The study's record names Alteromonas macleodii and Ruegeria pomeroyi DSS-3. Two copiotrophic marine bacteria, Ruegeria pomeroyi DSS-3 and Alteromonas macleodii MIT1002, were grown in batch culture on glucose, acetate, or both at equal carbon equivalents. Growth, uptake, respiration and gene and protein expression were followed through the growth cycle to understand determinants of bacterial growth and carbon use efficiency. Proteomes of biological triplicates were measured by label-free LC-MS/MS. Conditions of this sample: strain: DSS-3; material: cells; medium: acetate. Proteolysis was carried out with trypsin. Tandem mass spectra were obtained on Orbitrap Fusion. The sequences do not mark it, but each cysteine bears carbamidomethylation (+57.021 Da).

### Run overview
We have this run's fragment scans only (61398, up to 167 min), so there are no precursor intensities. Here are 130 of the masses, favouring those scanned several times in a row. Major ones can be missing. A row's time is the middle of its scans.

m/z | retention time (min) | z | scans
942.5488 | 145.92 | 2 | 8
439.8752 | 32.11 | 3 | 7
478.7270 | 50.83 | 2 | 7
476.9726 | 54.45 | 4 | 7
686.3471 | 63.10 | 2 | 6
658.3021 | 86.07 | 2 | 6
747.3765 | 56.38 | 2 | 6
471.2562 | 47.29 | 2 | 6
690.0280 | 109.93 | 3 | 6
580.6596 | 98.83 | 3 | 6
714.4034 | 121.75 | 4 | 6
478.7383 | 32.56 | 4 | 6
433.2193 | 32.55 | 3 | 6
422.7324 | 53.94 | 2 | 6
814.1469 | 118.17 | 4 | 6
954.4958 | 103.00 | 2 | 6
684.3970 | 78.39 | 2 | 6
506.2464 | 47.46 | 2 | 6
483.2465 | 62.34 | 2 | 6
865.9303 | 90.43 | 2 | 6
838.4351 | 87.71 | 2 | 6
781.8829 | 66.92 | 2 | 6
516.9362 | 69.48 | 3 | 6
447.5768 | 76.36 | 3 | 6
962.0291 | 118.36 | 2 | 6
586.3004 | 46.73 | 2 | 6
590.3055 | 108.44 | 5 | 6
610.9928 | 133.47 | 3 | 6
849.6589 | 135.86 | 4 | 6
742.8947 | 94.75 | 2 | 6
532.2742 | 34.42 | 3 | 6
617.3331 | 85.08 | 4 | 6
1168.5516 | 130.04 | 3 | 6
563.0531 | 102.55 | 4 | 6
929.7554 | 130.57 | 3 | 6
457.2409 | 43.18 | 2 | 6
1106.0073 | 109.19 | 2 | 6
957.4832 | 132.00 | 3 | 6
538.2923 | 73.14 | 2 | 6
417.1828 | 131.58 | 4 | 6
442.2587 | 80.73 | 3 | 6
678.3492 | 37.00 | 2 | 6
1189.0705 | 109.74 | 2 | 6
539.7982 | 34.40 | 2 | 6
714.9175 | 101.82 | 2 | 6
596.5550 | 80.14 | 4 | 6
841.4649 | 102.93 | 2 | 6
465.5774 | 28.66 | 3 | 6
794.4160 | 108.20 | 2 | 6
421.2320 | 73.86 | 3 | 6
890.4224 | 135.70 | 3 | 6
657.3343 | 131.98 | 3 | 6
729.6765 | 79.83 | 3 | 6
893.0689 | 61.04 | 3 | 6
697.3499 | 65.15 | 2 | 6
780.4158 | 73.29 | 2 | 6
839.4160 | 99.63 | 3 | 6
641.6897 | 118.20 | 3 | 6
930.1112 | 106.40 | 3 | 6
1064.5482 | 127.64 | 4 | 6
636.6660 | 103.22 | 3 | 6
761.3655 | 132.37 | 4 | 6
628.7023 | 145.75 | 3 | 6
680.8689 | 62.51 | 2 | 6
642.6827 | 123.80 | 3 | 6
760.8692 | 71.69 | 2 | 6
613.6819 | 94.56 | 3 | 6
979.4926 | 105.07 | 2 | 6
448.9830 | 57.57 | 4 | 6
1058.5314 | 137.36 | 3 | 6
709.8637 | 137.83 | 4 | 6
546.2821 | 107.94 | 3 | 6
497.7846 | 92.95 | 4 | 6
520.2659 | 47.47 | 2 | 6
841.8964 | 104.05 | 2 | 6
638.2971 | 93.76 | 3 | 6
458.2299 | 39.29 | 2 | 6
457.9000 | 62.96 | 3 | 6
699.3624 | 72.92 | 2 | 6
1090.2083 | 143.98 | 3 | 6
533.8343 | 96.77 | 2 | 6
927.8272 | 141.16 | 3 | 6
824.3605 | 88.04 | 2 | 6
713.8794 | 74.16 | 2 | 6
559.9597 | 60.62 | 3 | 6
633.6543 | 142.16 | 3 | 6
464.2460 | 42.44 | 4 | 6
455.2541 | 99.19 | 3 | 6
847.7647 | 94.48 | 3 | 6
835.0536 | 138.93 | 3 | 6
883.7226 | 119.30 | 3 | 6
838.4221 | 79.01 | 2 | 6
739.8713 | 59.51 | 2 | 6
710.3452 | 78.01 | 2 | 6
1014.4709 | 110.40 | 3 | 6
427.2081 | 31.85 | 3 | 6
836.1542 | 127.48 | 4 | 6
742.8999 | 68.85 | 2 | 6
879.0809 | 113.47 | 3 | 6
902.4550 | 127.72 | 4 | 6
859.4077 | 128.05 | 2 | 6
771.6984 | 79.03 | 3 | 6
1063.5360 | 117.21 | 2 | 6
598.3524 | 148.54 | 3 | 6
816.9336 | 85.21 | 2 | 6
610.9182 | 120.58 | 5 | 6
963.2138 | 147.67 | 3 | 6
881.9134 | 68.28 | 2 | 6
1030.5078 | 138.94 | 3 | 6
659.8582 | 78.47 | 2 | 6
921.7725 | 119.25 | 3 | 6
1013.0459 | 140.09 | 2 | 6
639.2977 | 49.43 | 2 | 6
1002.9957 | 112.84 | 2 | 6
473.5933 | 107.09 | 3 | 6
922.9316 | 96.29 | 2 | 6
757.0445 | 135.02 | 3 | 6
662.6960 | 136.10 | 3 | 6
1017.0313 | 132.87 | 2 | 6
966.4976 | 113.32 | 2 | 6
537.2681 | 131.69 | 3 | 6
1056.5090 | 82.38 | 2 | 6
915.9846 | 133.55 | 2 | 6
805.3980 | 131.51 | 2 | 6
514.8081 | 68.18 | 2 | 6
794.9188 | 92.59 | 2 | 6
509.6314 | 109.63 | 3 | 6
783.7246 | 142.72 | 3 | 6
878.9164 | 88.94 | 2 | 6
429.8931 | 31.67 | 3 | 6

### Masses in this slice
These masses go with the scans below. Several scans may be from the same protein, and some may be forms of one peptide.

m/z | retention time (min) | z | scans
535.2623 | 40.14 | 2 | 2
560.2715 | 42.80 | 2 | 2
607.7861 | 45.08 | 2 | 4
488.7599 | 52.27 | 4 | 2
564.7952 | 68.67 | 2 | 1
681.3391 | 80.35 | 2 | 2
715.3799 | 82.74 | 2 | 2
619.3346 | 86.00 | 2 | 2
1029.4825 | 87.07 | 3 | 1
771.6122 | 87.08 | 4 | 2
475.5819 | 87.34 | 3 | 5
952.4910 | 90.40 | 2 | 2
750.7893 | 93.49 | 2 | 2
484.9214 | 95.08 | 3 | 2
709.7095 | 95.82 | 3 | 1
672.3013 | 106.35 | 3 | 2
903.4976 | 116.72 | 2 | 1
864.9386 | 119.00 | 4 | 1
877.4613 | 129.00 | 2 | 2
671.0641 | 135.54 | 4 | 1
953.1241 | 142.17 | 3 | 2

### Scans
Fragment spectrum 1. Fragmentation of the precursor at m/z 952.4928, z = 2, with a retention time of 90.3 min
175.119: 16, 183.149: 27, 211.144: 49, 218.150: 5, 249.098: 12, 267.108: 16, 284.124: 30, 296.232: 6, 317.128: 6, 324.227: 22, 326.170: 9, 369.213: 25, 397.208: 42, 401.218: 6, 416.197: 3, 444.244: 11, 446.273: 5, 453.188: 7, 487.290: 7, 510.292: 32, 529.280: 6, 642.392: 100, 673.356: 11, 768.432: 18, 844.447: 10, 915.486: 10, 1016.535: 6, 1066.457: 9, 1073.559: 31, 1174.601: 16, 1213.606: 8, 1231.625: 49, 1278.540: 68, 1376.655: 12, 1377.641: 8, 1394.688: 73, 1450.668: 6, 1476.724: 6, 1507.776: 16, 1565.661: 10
Annotated peaks: y1+ = 175.119 | int(PL-CO) = 183.149 | int(PL) = 211.144 | b3+ = 284.124 | int(PLI) = 324.227 | int(DPL) = 326.170 | a4+ = 369.213 | b4+ = 397.208 | y4+ = 446.273 | int(PLIY) = 487.290 | b5+ = 510.292 | y6+ = 642.392 | b6+ = 673.356 | y8+ = 844.447 | y9+ = 915.486 | y10+ = 1016.535 | y11+ = 1073.559 | y12+ = 1174.601 | y13-H2O+ = 1213.606 | y13+ = 1231.625 | y14+ = 1394.688 | y15+ = 1507.776
Sequence: ADPLIYGTGTASDPVTAVR
Confidence in the match: secure

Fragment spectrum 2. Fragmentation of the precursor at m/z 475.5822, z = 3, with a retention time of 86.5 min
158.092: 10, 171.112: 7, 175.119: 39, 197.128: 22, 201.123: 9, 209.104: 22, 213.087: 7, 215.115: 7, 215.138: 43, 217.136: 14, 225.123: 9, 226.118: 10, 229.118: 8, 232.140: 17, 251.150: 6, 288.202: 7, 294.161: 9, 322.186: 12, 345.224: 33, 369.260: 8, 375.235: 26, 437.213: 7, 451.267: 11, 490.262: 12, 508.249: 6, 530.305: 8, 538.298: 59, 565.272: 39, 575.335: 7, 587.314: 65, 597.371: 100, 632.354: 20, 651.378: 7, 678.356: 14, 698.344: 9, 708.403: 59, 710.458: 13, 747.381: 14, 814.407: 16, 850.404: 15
Annotated peaks: y1-NH3+ = 158.092 | y1+ = 175.119 | b2+ = 209.104 | y2-NH3+ = 215.115 | y2+ = 232.140 | b3+ = 322.186 | y3+ = 345.224 | b4+ = 437.213 | b5+ = 508.249 | b6+ = 565.272 | y5+ = 575.335 | y6+ = 632.354 | b7+ = 678.356 | y7+ = 747.381 | b9+ = 850.404
Sequence: AHLDAGLDGVMIGR
Confidence in the match: secure
Looks chimeric with: RVILDIQPDLSR, charge 3, m/z 475.61; its peaks: b3+ = 369.260 | y3+ = 375.235 | y4+ = 490.262 | y5+ = 587.314 | b5+ = 597.371 | b6+ = 710.458

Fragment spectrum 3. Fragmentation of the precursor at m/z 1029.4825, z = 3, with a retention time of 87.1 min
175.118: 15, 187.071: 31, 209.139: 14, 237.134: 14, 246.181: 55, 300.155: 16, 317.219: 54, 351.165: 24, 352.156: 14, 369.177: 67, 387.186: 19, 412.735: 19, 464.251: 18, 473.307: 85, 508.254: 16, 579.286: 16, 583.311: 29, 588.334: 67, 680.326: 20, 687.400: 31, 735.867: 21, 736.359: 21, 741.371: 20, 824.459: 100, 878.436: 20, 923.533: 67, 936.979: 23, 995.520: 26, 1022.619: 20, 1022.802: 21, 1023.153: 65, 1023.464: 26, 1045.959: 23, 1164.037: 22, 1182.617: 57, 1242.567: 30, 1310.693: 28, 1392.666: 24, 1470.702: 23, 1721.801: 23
Annotated peaks: b2+ = 187.071 | int(HV-CO) = 209.139 | int(HV) = 237.134 | y2+ = 246.181 | b3+ = 300.155 | y3+ = 317.219 | b4-H2O+ = 369.177 | b4+ = 387.186 | y8++ = 412.735 | y5+ = 473.307 | b6-H2O+ = 583.311 | y6+ = 588.334 | y7+ = 687.400 | y14++ = 735.867 | b8-H2O+ = 741.371 | y8+ = 824.459 | b9-H2O+ = 878.436 | y9+ = 923.533 | b10+ = 995.520 | p-NH3+++ = 1022.802 | y11+ = 1182.617 | y13+ = 1310.693 | y27++ = 1392.666 | y14+ = 1470.702
Sequence: EGLSLTGTHVGCDTGQCGACVVHVDGVAVK isolated at M+3
Confidence in the match: probable
Other candidates: EGLSLTGTHVGCDTGQ[+0.9840]CGACVVHVDGVAVK isolated at M+2 - outside chance

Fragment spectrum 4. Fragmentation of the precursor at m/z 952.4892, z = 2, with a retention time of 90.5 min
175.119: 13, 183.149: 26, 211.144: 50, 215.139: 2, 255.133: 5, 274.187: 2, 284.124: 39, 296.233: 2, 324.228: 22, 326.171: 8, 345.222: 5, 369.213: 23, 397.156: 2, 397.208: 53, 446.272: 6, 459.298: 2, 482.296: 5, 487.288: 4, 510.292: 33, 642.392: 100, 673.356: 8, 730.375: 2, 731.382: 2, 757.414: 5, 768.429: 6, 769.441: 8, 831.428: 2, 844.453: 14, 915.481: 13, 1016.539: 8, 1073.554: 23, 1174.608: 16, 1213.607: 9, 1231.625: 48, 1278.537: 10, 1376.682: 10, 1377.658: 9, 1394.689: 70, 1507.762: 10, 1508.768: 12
Same precursor as scan 1 and at about the same time. The peaks in common include that scan's y8+, y9+, y10+, y11+, y12+, y13+, y14+ and y15+.
Annotated peaks: y1+ = 175.119 | int(PL-CO) = 183.149 | int(PL) = 211.144 | y2+ = 274.187 | b3+ = 284.124 | int(PLI) = 324.228 | int(DPL) = 326.171 | y3+ = 345.222 | a4+ = 369.213 | b4+ = 397.208 | y4+ = 446.272 | a5+ = 482.296 | int(PLIY) = 487.288 | b5+ = 510.292 | y6+ = 642.392 | b6+ = 673.356 | b7+ = 730.375 | y7+ = 757.414 | b8+ = 831.428 | y8+ = 844.453 | y9+ = 915.481 | y10+ = 1016.539 | y11+ = 1073.554 | y12+ = 1174.608 | y13-H2O+ = 1213.607 | y13+ = 1231.625 | y14-H2O+ = 1376.682 | y14-NH3+ = 1377.658 | y14+ = 1394.689 | y15+ = 1507.762 | y15+ isotope = 1508.768
Sequence: ADPLIYGTGTASDPVTAVR
Confidence in the match: secure

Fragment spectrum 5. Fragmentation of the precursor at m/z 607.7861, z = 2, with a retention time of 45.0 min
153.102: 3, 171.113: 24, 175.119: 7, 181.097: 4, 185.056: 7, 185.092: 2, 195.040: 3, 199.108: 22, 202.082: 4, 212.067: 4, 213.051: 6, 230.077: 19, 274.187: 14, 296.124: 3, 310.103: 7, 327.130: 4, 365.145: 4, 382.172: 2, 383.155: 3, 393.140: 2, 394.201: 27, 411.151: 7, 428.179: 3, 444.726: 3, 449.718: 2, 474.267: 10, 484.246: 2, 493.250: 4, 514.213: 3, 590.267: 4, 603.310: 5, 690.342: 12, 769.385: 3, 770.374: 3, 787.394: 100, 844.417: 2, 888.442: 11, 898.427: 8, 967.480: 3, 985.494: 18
Annotated peaks: int(PT-CO) = 171.113 | y1+ = 175.119 | int(PT-H2O) = 181.097 | int(PS) = 185.092 | int(PT) = 199.108 | a2+ = 202.082 | b2-H2O+ = 212.067 | b2-NH3+ = 213.051 | b2+ = 230.077 | y2+ = 274.187 | b3-NH3+ = 310.103 | b3+ = 327.130 | y7++ = 394.201 | b4-NH3+ = 411.151 | b4+ = 428.179 | y8++ = 444.726 | y4+ = 474.267 | y9-H2O++ = 484.246 | y9++ = 493.250 | int(PSEAE) = 514.213 | y5+ = 603.310 | y6+ = 690.342 | y7-H2O+ = 769.385 | y7-NH3+ = 770.374 | y7+ = 787.394 | y8+ = 888.442 | y9-H2O+ = 967.480 | y9+ = 985.494
Sequence: DNPTPSEAEVR
Confidence in the match: secure

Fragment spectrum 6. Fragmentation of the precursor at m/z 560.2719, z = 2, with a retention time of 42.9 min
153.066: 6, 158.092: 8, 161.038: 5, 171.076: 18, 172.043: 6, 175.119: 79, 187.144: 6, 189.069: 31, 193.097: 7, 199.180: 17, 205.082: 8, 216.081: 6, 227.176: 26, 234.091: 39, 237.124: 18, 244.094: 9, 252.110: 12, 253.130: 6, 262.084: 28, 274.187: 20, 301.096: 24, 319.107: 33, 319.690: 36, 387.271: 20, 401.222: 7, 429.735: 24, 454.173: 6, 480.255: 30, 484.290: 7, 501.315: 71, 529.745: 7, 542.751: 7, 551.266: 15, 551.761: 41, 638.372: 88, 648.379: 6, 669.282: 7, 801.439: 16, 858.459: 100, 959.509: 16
Annotated peaks: y1-NH3+ = 158.092 | y1+ = 175.119 | a2+ = 234.091 | int(HN) = 252.110 | b2+ = 262.084 | y2+ = 274.187 | b3-H2O+ = 301.096 | b3+ = 319.107 | y5++ = 319.690 | y3+ = 387.271 | y6++ = 401.222 | y7++ = 429.735 | y8++ = 480.255 | y4-NH3+ = 484.290 | y4+ = 501.315 | p-H2O++ = 551.266 | p-NH3++ = 551.761 | y5+ = 638.372 | y6+ = 801.439 | y7+ = 858.459 | y8+ = 959.509
Sequence: CTGYHNIVR
Confidence in the match: secure

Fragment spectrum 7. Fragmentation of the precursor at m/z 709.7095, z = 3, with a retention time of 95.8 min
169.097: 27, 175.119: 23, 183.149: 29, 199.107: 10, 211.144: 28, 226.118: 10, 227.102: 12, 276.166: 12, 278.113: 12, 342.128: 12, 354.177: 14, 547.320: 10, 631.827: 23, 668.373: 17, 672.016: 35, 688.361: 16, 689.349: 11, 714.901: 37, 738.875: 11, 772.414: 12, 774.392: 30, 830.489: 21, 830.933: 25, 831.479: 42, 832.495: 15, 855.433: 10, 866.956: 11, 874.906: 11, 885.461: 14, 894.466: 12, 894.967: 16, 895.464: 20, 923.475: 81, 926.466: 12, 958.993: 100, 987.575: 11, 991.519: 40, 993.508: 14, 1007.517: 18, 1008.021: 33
Annotated peaks: int(PA) = 169.097 | y1+ = 175.119 | a2+ = 183.149 | b2+ = 211.144 | int(PAG) = 226.118 | int(PAGGA) = 354.177 | y5+ = 547.320 | y11++ = 631.827 | y20+++ = 672.016 | y13++ = 738.875 | y14++ = 774.392 | y15++ = 830.933 | y8+ = 894.466 | y17++ = 894.967 | y17++ isotope = 895.464 | y18++ = 923.475 | y19++ = 958.993 | y9+ = 991.519 | y20++ = 1007.517 | y20++ isotope = 1008.021
Sequence: LPAGGALAVDRDPFAETVTAR
Confidence in the match: secure

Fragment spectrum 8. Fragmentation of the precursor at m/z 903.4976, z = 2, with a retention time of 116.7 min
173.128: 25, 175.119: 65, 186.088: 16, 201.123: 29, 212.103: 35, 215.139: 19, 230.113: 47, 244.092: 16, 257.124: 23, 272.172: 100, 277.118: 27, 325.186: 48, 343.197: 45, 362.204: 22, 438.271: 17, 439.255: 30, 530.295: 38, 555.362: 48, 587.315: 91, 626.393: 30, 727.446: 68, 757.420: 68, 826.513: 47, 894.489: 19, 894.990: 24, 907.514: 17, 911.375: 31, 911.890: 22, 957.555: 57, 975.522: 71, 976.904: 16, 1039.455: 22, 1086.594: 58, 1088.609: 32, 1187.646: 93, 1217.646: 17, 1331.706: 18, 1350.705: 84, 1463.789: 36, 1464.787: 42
Annotated peaks: y1+ = 175.119 | b2-H2O+ = 212.103 | int(TL) = 215.139 | b2+ = 230.113 | b3-H2O+ = 325.186 | b3+ = 343.197 | b4-H2O+ = 438.271 | b4-NH3+ = 439.255 | y5+ = 555.362 | y6+ = 626.393 | y7+ = 727.446 | y8+ = 826.513 | p-H2O++ = 894.489 | p-H2O++ isotope = 894.990 | y9+ = 957.555 | y10+ = 1086.594 | y11+ = 1187.646 | y12+ = 1350.705 | y13+ = 1463.789 | y13+ isotope = 1464.787
Sequence: QTLLYTEMVTAPALVR
Confidence in the match: secure
Looks chimeric with: SLFENELAFGIGPAGTGK, charge 2, m/z 904.46; its peaks: b2+ = 201.123 | y4+ = 362.204 | y6+ = 530.295 | y7+ = 587.315 | y9+ = 757.420 | y11+ = 975.522 | y12+ = 1088.609 | y13+ = 1217.646

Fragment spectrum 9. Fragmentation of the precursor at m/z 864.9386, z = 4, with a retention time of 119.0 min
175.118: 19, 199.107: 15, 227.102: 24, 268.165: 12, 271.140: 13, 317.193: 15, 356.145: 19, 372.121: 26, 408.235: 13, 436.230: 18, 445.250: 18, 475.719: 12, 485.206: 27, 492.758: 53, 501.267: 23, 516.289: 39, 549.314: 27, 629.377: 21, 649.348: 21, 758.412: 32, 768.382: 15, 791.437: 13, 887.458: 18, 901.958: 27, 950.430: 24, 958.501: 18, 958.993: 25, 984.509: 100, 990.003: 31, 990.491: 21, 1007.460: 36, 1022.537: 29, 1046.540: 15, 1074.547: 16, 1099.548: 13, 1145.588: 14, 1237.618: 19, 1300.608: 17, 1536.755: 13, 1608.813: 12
Annotated peaks: y1+ = 175.118 | int(PE-CO) = 199.107 | int(PE) = 227.102 | int(PVA) = 268.165 | int(AQA) = 271.140 | y3+ = 317.193 | int(PEE) = 356.145 | a5+ = 408.235 | b5+ = 436.230 | y4+ = 445.250 | y9++ = 492.758 | y5+ = 516.289 | b6+ = 549.314 | y6+ = 629.377 | y7+ = 758.412 | b14++ = 768.382 | b8+ = 791.437 | y8+ = 887.458 | b17++ = 901.958 | b18++ = 958.501 | y9+ = 984.509 | b19++ = 1022.537 | y10+ = 1099.548 | y13+ = 1300.608
Sequence: GGALHLLEYSVEEHPVALQLGGSDPEELAQAAR
Confidence in the match: secure

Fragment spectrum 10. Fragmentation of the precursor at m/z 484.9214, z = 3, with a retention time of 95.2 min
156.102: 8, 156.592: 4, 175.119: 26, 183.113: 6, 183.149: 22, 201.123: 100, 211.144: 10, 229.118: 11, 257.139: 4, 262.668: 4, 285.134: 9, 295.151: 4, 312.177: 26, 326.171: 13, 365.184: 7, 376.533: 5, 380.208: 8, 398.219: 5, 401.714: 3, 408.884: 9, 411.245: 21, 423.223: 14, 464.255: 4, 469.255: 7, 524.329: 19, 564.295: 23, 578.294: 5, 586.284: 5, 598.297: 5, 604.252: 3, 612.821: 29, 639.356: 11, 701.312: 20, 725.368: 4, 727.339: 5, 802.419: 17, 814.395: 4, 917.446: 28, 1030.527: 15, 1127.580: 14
Annotated peaks: y2++ = 156.592 | y1+ = 175.119 | int(IP-CO) = 183.149 | a2+ = 201.123 | int(IP) = 211.144 | b2+ = 229.118 | y4++ = 262.668 | y2-NH3+ = 295.151 | y2+ = 312.177 | b3+ = 326.171 | y9+++ = 376.533 | y6++ = 401.714 | y10+++ = 408.884 | y3+ = 411.245 | b4+ = 423.223 | y4+ = 524.329 | y9++ = 564.295 | int(PPLDY) = 586.284 | y10++ = 612.821 | y5+ = 639.356 | int(PPLDYD) = 701.312 | y6+ = 802.419 | b7+ = 814.395 | y7+ = 917.446 | y8+ = 1030.527 | y9+ = 1127.580
Sequence: DIPPLDYDLVHR
Confidence in the match: secure
Looks chimeric with: HFLAEEFNVSMK, charge 3, m/z 484.57; its peaks: b2+ = 285.134 | y3+ = 365.184 | b3+ = 398.219 | y4+ = 464.255 | b4+ = 469.255 | y5+ = 578.294 | b5+ = 598.297 | y6+ = 725.368 | b6+ = 727.339

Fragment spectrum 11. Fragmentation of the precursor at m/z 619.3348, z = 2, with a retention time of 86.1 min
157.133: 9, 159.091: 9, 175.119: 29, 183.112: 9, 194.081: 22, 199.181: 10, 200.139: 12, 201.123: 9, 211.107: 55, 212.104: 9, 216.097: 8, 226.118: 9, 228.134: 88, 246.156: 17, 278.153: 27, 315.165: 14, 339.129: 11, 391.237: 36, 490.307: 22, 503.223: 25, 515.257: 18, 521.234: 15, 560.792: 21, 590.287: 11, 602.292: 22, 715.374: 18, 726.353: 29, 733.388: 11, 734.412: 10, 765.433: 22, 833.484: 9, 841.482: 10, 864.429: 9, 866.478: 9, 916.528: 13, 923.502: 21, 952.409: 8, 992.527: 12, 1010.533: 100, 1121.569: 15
Annotated peaks: a2+ = 200.139 | b2-NH3+ = 211.107 | int(QS) = 216.097 | b2+ = 228.134 | y2+ = 278.153 | b3+ = 315.165 | y3+ = 391.237 | y4+ = 490.307 | y11-H2O++ = 560.792 | b6-H2O+ = 602.292 | y7+ = 765.433 | y8+ = 866.478 | y9+ = 923.502 | y10-H2O+ = 992.527 | y10+ = 1010.533 | y11-NH3+ = 1121.569
Sequence: VQSGTFGAVLMK
Confidence in the match: secure

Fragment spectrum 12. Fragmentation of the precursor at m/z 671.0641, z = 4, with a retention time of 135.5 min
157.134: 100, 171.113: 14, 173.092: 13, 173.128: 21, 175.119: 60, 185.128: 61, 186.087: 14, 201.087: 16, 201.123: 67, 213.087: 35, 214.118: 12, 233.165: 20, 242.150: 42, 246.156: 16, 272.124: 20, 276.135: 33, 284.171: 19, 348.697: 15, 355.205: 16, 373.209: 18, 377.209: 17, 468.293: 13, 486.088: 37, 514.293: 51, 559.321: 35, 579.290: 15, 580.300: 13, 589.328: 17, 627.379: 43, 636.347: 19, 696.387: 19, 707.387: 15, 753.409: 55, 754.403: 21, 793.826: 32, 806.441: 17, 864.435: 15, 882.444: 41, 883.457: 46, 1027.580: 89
Annotated peaks: -
Sequence: no peptide assigned

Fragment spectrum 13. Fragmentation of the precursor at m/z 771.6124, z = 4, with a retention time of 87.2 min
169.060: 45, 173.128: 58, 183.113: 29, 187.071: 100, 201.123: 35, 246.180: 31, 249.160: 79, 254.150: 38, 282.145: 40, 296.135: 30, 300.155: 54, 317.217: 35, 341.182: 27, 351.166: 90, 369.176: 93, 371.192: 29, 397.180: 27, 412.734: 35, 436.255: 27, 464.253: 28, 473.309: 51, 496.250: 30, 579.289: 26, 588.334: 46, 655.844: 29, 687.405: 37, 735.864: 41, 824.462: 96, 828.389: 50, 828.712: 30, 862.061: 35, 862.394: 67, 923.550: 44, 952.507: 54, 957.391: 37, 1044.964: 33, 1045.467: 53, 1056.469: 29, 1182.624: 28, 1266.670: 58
Annotated peaks: b2-H2O+ = 169.060 | int(LS-CO) = 173.128 | int(LS-H2O) = 183.113 | b2+ = 187.071 | int(LS) = 201.123 | y2+ = 246.180 | b3-H2O+ = 282.145 | int(GTH) = 296.135 | b3+ = 300.155 | y3+ = 317.217 | b4-H2O+ = 369.176 | int(VDGV) = 371.192 | int(TGTH) = 397.180 | y8++ = 412.734 | y5+ = 473.309 | y6+ = 588.334 | y13++ = 655.844 | y7+ = 687.405 | y14++ = 735.864 | y8+ = 824.462 | y25+++ = 862.061 | y25+++ isotope = 862.394 | y20++ = 1044.964 | y20++ isotope = 1045.467 | y11+ = 1182.624
Sequence: EGLSLTGTHVGCDTGQCGACVVHVDGVAVK
Confidence in the match: probable

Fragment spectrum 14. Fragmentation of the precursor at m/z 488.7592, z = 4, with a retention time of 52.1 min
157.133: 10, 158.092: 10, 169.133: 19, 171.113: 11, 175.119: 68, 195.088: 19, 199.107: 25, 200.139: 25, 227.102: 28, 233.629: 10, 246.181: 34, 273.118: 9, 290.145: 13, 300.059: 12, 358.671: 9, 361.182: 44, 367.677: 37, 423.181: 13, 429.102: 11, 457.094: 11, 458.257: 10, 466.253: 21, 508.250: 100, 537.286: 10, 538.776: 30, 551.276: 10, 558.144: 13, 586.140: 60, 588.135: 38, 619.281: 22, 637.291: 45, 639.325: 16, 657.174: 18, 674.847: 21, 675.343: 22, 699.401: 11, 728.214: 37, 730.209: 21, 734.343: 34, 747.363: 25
Annotated peaks: b2+ = 195.088 | y2+ = 246.181 | b4+ = 423.181 | y4+ = 458.257 | b5+ = 551.276 | b13-H2O++ = 674.847 | b13-NH3++ = 675.343
Sequence: HGPMKPVGLTNPHQPDVK
Confidence in the match: probable

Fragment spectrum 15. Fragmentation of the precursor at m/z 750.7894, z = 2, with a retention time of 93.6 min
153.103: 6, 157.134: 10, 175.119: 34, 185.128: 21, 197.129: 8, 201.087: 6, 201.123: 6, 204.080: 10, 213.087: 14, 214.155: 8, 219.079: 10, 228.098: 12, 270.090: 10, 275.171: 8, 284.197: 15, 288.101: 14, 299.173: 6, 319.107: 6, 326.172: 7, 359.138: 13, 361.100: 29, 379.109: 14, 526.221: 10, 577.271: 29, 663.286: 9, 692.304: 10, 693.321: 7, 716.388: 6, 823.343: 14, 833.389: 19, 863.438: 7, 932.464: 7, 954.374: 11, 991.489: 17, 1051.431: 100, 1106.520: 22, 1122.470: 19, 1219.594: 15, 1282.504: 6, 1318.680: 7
Annotated peaks: y1+ = 175.119 | b2+ = 219.079 | int(SCA) = 319.107 | b3-H2O+ = 361.100 | b3+ = 379.109 | y8++ = 526.221 | y4+ = 577.271 | y5+ = 692.304 | y6+ = 823.343 | y7+ = 954.374 | y8+ = 1051.431 | y9+ = 1122.470 | y10+ = 1282.504
Sequence: MSCAPMMDWTDR
Confidence in the match: secure

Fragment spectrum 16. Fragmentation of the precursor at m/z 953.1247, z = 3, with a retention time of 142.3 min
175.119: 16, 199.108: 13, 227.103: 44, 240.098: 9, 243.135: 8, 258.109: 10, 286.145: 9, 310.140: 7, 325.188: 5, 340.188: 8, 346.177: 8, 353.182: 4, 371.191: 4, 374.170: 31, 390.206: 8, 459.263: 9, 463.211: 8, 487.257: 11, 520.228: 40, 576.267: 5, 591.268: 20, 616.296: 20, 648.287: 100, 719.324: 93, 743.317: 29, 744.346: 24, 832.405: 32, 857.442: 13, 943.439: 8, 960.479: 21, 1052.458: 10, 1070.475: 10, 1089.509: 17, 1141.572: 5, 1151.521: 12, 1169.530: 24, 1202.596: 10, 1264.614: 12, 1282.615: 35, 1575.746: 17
Annotated peaks: y1+ = 175.119 | int(PE-CO) = 199.108 | int(PE) = 227.103 | int(EQ-H2O) = 240.098 | int(LE) = 243.135 | int(EQ) = 258.109 | int(LPE) = 340.188 | int(LEQ-H2O) = 353.182 | int(LEQ) = 371.191 | int(PEF) = 374.170 | y3+ = 463.211 | int(LPEF) = 487.257 | y4+ = 520.228 | y5+ = 591.268 | int(PEFLE) = 616.296 | y6+ = 648.287 | y7+ = 719.324 | b7+ = 743.317 | y8+ = 832.405 | y9-NH3+ = 943.439 | y9+ = 960.479 | b10-H2O+ = 1052.458 | b10+ = 1070.475 | y10+ = 1089.509 | b11-H2O+ = 1151.521 | b11+ = 1169.530 | y11+ = 1202.596 | b12-H2O+ = 1264.614 | b12+ = 1282.615 | y14+ = 1575.746
Sequence: IGVDDQDPETVLPEFLEQIAGAGCQR
Confidence in the match: secure

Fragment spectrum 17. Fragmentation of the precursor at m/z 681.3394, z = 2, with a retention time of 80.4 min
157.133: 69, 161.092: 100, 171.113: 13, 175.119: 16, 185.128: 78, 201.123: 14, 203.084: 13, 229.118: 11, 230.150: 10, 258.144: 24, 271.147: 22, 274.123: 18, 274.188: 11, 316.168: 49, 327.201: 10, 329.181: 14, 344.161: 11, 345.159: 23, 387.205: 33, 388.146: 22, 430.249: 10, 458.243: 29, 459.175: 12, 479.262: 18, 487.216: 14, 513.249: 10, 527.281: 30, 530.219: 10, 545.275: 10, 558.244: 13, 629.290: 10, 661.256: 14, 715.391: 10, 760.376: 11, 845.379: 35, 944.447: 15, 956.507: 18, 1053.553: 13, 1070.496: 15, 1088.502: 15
Annotated peaks: a2+ = 157.133 | y2+ = 161.092 | int(GI) = 171.113 | b2+ = 185.128 | int(MA) = 203.084 | int(SGI) = 258.144 | int(MAA) = 274.123 | b3+ = 316.168 | int(SGIA) = 329.181 | b4+ = 387.205 | int(SGQD) = 388.146 | a5+ = 430.249 | b5+ = 458.243 | b6+ = 545.275 | y8+ = 760.376 | b9+ = 845.379 | b10+ = 944.447 | b12-H2O+ = 1070.496 | b12+ = 1088.502
Sequence: AIMAASGQDVSGIAA
Confidence in the match: secure

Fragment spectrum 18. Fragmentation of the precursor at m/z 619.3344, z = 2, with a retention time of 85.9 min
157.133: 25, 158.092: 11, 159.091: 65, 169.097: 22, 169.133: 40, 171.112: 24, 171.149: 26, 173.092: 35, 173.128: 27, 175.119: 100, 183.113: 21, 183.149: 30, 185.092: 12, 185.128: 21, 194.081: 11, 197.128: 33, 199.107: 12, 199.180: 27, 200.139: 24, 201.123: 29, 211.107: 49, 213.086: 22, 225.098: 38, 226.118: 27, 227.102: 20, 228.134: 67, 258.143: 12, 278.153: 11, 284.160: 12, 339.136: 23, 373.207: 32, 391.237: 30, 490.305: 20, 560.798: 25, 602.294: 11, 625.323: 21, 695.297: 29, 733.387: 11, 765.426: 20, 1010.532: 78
Same precursor as scan 11 and at about the same time. Recurring here: that scan's b2+, y2+, y3+, y4+, y7+ and y10+.
Annotated peaks: a2+ = 200.139 | b2-NH3+ = 211.107 | b2+ = 228.134 | y2+ = 278.153 | y3+ = 391.237 | y4+ = 490.305 | y11-H2O++ = 560.798 | b6-H2O+ = 602.294 | y7+ = 765.426 | y10+ = 1010.532
Sequence: VQSGTFGAVLMK
Confidence in the match: probable

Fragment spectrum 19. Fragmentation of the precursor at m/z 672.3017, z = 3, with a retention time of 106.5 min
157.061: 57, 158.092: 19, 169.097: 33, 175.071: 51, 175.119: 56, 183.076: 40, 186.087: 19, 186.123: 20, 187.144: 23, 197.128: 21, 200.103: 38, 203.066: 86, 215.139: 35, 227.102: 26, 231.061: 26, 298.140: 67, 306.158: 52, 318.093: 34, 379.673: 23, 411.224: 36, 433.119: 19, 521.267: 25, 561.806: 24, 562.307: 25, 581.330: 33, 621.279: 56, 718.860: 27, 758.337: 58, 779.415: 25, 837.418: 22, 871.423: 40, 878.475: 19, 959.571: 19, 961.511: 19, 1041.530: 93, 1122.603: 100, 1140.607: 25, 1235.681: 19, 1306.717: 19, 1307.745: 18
Annotated peaks: y1-NH3+ = 158.092 | a2+ = 175.071 | y1+ = 175.119 | int(NA) = 186.087 | b2+ = 203.066 | int(DD) = 231.061 | y2+ = 306.158 | b3+ = 318.093 | y5++ = 379.673 | b4+ = 433.119 | y8++ = 521.267 | y4+ = 621.279 | y12-NH3++ = 718.860 | y5+ = 758.337 | y6+ = 871.423 | y8+ = 1041.530
Sequence: SDDDEQNAVGLLHWEMR
Confidence in the match: secure
Looks chimeric with: AQPAEIVALPFVAQNYKR, charge 3, m/z 672.37; its peaks: b2+ = 200.103 | y6+ = 779.415 | y9+ = 1122.603 | y10+ = 1235.681 | y11+ = 1306.717

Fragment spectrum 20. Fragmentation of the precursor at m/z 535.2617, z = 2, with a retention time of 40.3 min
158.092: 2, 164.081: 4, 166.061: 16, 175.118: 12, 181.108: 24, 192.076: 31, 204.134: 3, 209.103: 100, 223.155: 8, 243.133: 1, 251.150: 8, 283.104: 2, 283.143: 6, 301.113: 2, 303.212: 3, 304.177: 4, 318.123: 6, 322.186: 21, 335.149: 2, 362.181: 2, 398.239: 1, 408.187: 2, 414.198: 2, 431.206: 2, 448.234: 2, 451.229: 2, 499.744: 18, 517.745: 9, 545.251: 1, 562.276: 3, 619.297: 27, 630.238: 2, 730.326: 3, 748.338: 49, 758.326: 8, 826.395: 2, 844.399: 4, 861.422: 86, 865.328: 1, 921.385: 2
Annotated peaks: y1-NH3+ = 158.092 | y1+ = 175.118 | a2+ = 181.108 | b2+ = 209.103 | int(HL-CO) = 223.155 | int(LE) = 243.133 | int(HL) = 251.150 | int(EGN-H2O) = 283.104 | int(EGN) = 301.113 | b3-H2O+ = 304.177 | y2-NH3+ = 318.123 | b3+ = 322.186 | y2+ = 335.149 | int(LEGN) = 414.198 | y3-NH3+ = 431.206 | y3+ = 448.234 | b4+ = 451.229 | y8++ = 499.744 | y4-NH3+ = 545.251 | y4+ = 562.276 | y5+ = 619.297 | y6-H2O+ = 730.326 | y6+ = 748.338 | y7-NH3+ = 844.399 | y7+ = 861.422
Sequence: AHLEGNLCR
Confidence in the match: secure

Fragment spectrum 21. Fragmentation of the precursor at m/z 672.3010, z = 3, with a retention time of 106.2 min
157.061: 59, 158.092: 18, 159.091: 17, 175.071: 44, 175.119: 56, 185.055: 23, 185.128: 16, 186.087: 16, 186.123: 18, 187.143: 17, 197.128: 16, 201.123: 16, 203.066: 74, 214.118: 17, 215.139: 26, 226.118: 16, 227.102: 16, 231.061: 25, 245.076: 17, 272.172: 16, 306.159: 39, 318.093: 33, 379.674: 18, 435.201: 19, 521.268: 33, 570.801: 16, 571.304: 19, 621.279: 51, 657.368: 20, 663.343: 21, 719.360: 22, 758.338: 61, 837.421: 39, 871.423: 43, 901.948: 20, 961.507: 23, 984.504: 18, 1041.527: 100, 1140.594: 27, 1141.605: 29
Same precursor as scan 19 and at about the same time. Shared peaks include that scan's y1+, y2+, y4+, y5+, y5++, y6+, y8+ and y8++.
Annotated peaks: y1-NH3+ = 158.092 | W immonium = 159.091 | a2+ = 175.071 | y1+ = 175.119 | b2-H2O+ = 185.055 | int(NA) = 186.087 | b2+ = 203.066 | int(DD) = 231.061 | int(DE) = 245.076 | y2+ = 306.159 | b3+ = 318.093 | y5++ = 379.674 | y3+ = 435.201 | y8++ = 521.268 | y9++ = 570.801 | y9++ isotope = 571.304 | y4+ = 621.279 | y11++ = 663.343 | y5+ = 758.338 | y6+ = 871.423 | y7+ = 984.504 | y8+ = 1041.527 | y9+ = 1140.594 | y9+ isotope = 1141.605
Sequence: SDDDEQNAVGLLHWEMR
Confidence in the match: secure

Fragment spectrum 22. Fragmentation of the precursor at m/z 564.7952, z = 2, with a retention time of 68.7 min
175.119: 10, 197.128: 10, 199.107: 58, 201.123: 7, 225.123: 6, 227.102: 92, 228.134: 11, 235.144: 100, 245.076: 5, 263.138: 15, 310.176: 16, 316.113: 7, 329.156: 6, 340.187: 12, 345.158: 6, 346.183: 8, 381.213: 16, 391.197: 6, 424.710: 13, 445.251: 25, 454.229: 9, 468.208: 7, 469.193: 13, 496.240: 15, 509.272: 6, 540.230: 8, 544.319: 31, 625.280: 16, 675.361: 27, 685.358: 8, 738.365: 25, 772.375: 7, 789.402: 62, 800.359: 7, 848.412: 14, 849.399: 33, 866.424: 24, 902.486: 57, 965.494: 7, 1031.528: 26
Annotated peaks: y1+ = 175.119 | a2+ = 199.107 | b2+ = 227.102 | int(IN) = 228.134 | y3-NH3+ = 329.156 | b3+ = 340.187 | int(NMV) = 345.158 | y3+ = 346.183 | y4+ = 445.251 | b4+ = 454.229 | y5+ = 544.319 | y6+ = 675.361 | y7-NH3+ = 772.375 | y7+ = 789.402 | y8+ = 902.486 | y9+ = 1031.528
Sequence: PEINMVVNGR
Confidence in the match: secure
Looks chimeric with: YVQLEDAYK, charge 2, m/z 564.78; its peaks: b2+ = 263.138 | y2+ = 310.176 | y3+ = 381.213 | b3+ = 391.197 | y4+ = 496.240 | y5+ = 625.280 | y6+ = 738.365 | y7+ = 866.424 | y8+ = 965.494

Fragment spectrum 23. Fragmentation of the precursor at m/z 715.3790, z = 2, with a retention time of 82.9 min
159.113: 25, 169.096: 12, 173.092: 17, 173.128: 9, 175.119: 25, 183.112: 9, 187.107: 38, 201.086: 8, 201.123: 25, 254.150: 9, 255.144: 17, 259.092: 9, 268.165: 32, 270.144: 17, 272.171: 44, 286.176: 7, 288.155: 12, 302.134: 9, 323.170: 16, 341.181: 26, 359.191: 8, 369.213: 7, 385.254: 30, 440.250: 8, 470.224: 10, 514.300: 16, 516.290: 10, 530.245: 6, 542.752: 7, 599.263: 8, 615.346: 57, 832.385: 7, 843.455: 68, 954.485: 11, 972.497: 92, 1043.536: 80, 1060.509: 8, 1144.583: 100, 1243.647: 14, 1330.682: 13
Annotated peaks: a2+ = 159.113 | b2-H2O+ = 169.096 | int(TA) = 173.092 | int(VT-CO) = 173.128 | y1+ = 175.119 | int(VT-H2O) = 183.112 | b2+ = 187.107 | int(AE) = 201.086 | int(VT) = 201.123 | y2-NH3+ = 255.144 | int(EE) = 259.092 | b3-H2O+ = 268.165 | int(SVT-H2O) = 270.144 | y2+ = 272.171 | b3+ = 286.176 | int(SVT) = 288.155 | int(TAE) = 302.134 | int(SVTA) = 359.191 | b4-H2O+ = 369.213 | y3+ = 385.254 | b5-H2O+ = 440.250 | y4+ = 514.300 | y5+ = 615.346 | y7+ = 843.455 | y8-H2O+ = 954.485 | y8+ = 972.497 | y9+ = 1043.536 | y10+ = 1144.583 | y11+ = 1243.647 | y12+ = 1330.682
Sequence: VSVTAEEVTELPR
Confidence in the match: secure

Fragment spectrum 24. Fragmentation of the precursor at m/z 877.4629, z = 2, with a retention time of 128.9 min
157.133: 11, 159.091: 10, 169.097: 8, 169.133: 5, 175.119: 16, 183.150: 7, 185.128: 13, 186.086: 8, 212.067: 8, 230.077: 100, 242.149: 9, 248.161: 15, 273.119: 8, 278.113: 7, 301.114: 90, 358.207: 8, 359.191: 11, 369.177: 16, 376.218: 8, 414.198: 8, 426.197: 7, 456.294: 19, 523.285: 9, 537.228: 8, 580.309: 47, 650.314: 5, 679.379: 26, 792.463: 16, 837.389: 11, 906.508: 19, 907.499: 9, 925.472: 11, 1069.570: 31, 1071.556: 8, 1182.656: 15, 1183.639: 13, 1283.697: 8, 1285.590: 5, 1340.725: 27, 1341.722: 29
Annotated peaks: int(AL-CO) = 157.133 | int(AL) = 185.128 | int(NA) = 186.086 | b2-H2O+ = 212.067 | b2+ = 230.077 | int(ALG) = 242.149 | y2+ = 248.161 | a3+ = 273.119 | int(YN) = 278.113 | b3+ = 301.114 | y3-H2O+ = 358.207 | y3-NH3+ = 359.191 | y3+ = 376.218 | b4+ = 414.198 | y4+ = 523.285 | y5+ = 580.309 | y6+ = 679.379 | y7+ = 792.463 | y8+ = 906.508 | y9+ = 1069.570 | y10+ = 1182.656 | y11+ = 1283.697 | y12+ = 1340.725 | y12+ isotope = 1341.722
Sequence: DNALGTLYNIVGFQTK
Confidence in the match: secure

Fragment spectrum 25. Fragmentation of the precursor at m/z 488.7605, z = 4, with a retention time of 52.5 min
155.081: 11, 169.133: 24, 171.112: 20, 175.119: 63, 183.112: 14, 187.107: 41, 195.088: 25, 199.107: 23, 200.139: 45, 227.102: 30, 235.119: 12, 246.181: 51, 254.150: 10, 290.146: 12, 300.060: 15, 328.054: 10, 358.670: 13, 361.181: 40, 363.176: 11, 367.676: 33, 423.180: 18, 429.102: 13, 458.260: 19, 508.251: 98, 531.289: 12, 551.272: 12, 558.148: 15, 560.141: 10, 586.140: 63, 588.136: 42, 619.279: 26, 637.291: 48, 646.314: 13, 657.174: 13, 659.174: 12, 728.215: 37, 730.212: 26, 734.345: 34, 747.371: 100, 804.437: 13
Same precursor as scan 14 and at about the same time. Recurring here: scan 14's b2+, b4+, b5+, y2+ and y4+.
Annotated peaks: b2+ = 195.088 | y2+ = 246.181 | b4+ = 423.180 | y4+ = 458.260 | b5+ = 551.272
Sequence: HGPMKPVGLTNPHQPDVK
Confidence in the match: probable

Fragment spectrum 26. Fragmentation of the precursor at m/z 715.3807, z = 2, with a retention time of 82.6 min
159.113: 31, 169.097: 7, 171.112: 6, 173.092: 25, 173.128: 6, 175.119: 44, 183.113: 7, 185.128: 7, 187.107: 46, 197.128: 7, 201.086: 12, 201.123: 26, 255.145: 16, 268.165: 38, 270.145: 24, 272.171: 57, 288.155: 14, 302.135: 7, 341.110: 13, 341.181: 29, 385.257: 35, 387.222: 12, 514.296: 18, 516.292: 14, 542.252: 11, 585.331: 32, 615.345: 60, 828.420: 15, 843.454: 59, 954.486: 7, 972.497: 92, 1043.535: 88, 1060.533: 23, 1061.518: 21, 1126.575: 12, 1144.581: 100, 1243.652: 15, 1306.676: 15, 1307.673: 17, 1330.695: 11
Same precursor as scan 23 and at about the same time. Shared peaks include scan 23's y3+, y4+, y5+, y7+, y8+, y9+, y10+ and y11+.
Annotated peaks: a2+ = 159.113 | b2-H2O+ = 169.097 | int(TA) = 173.092 | int(VT-CO) = 173.128 | y1+ = 175.119 | int(VT-H2O) = 183.113 | b2+ = 187.107 | int(AE) = 201.086 | int(VT) = 201.123 | y2-NH3+ = 255.145 | b3-H2O+ = 268.165 | int(SVT-H2O) = 270.145 | y2+ = 272.171 | int(SVT) = 288.155 | int(TAE) = 302.135 | y3+ = 385.257 | b4+ = 387.222 | y4+ = 514.296 | y5+ = 615.345 | y7+ = 843.454 | y8-H2O+ = 954.486 | y8+ = 972.497 | y9+ = 1043.535 | y10-H2O+ = 1126.575 | y10+ = 1144.581 | y11+ = 1243.652
Sequence: VSVTAEEVTELPR
Confidence in the match: secure

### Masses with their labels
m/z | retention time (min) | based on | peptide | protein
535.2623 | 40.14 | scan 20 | AHLEGNLCR | coxS-1
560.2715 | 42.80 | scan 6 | CTGYHNIVR | coxS-1
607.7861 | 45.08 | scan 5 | DNPTPSEAEVR | coxS-1
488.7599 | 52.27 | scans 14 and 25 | HGPMKPVGLTNPHQPDVK | trmFO
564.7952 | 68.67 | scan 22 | PEINMVVNGR | coxS-1
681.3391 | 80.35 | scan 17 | AIMAASGQDVSGIAA | coxS-1
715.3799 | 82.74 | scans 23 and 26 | VSVTAEEVTELPR | trmFO
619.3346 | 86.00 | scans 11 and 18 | VQSGTFGAVLMK | dusA
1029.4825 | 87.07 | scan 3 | EGLSLTGTHVGCDTGQCGACVVHVDGVAVK isolated at M+3 | coxS-1
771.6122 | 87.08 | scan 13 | EGLSLTGTHVGCDTGQCGACVVHVDGVAVK | coxS-1
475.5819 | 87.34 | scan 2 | AHLDAGLDGVMIGR | dusA
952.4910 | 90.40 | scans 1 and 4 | ADPLIYGTGTASDPVTAVR | dusA
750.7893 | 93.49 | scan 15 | MSCAPMMDWTDR | dusA
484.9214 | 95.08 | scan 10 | DIPPLDYDLVHR | dusA
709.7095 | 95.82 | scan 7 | LPAGGALAVDRDPFAETVTAR | trmFO
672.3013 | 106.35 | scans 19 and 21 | SDDDEQNAVGLLHWEMR | trmFO
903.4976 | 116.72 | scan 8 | QTLLYTEMVTAPALVR | dusA
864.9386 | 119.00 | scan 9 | GGALHLLEYSVEEHPVALQLGGSDPEELAQAAR | dusA
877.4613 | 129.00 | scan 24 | DNALGTLYNIVGFQTK | trmFO
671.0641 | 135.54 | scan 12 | not assigned | -
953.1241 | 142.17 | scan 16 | IGVDDQDPETVLPEFLEQIAGAGCQR | dusA

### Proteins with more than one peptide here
- Scans 1, 2, 4, 8, 9, 10, 11, 15, 16 and 18: 8 peptides of tRNA-dihydrouridine(20/20a) synthase (dusA, Q5LQV9). These scans cover residues 13-24, 36-84, 105-116, 142-167, 187-198, 222-235 and 248-266 of its 344 residues.
- Scans 3, 5, 6, 13, 17, 20 and 22: 6 peptides of Carbon-monoxide dehydrogenase, small subunit (coxS-1, Q5LT96). These scans cover residues 2-11, 29-58 and 117-160 of its 161 residues.
- Scans 7, 14, 19, 21, 23, 24, 25 and 26: 5 peptides of Methylenetetrahydrofolate--tRNA-(uracil-5-)-methyltransferase TrmFO (trmFO, Q5LST0). These scans cover residues 58-74, 89-109, 116-128, 248-265 and 275-290 of its 449 residues.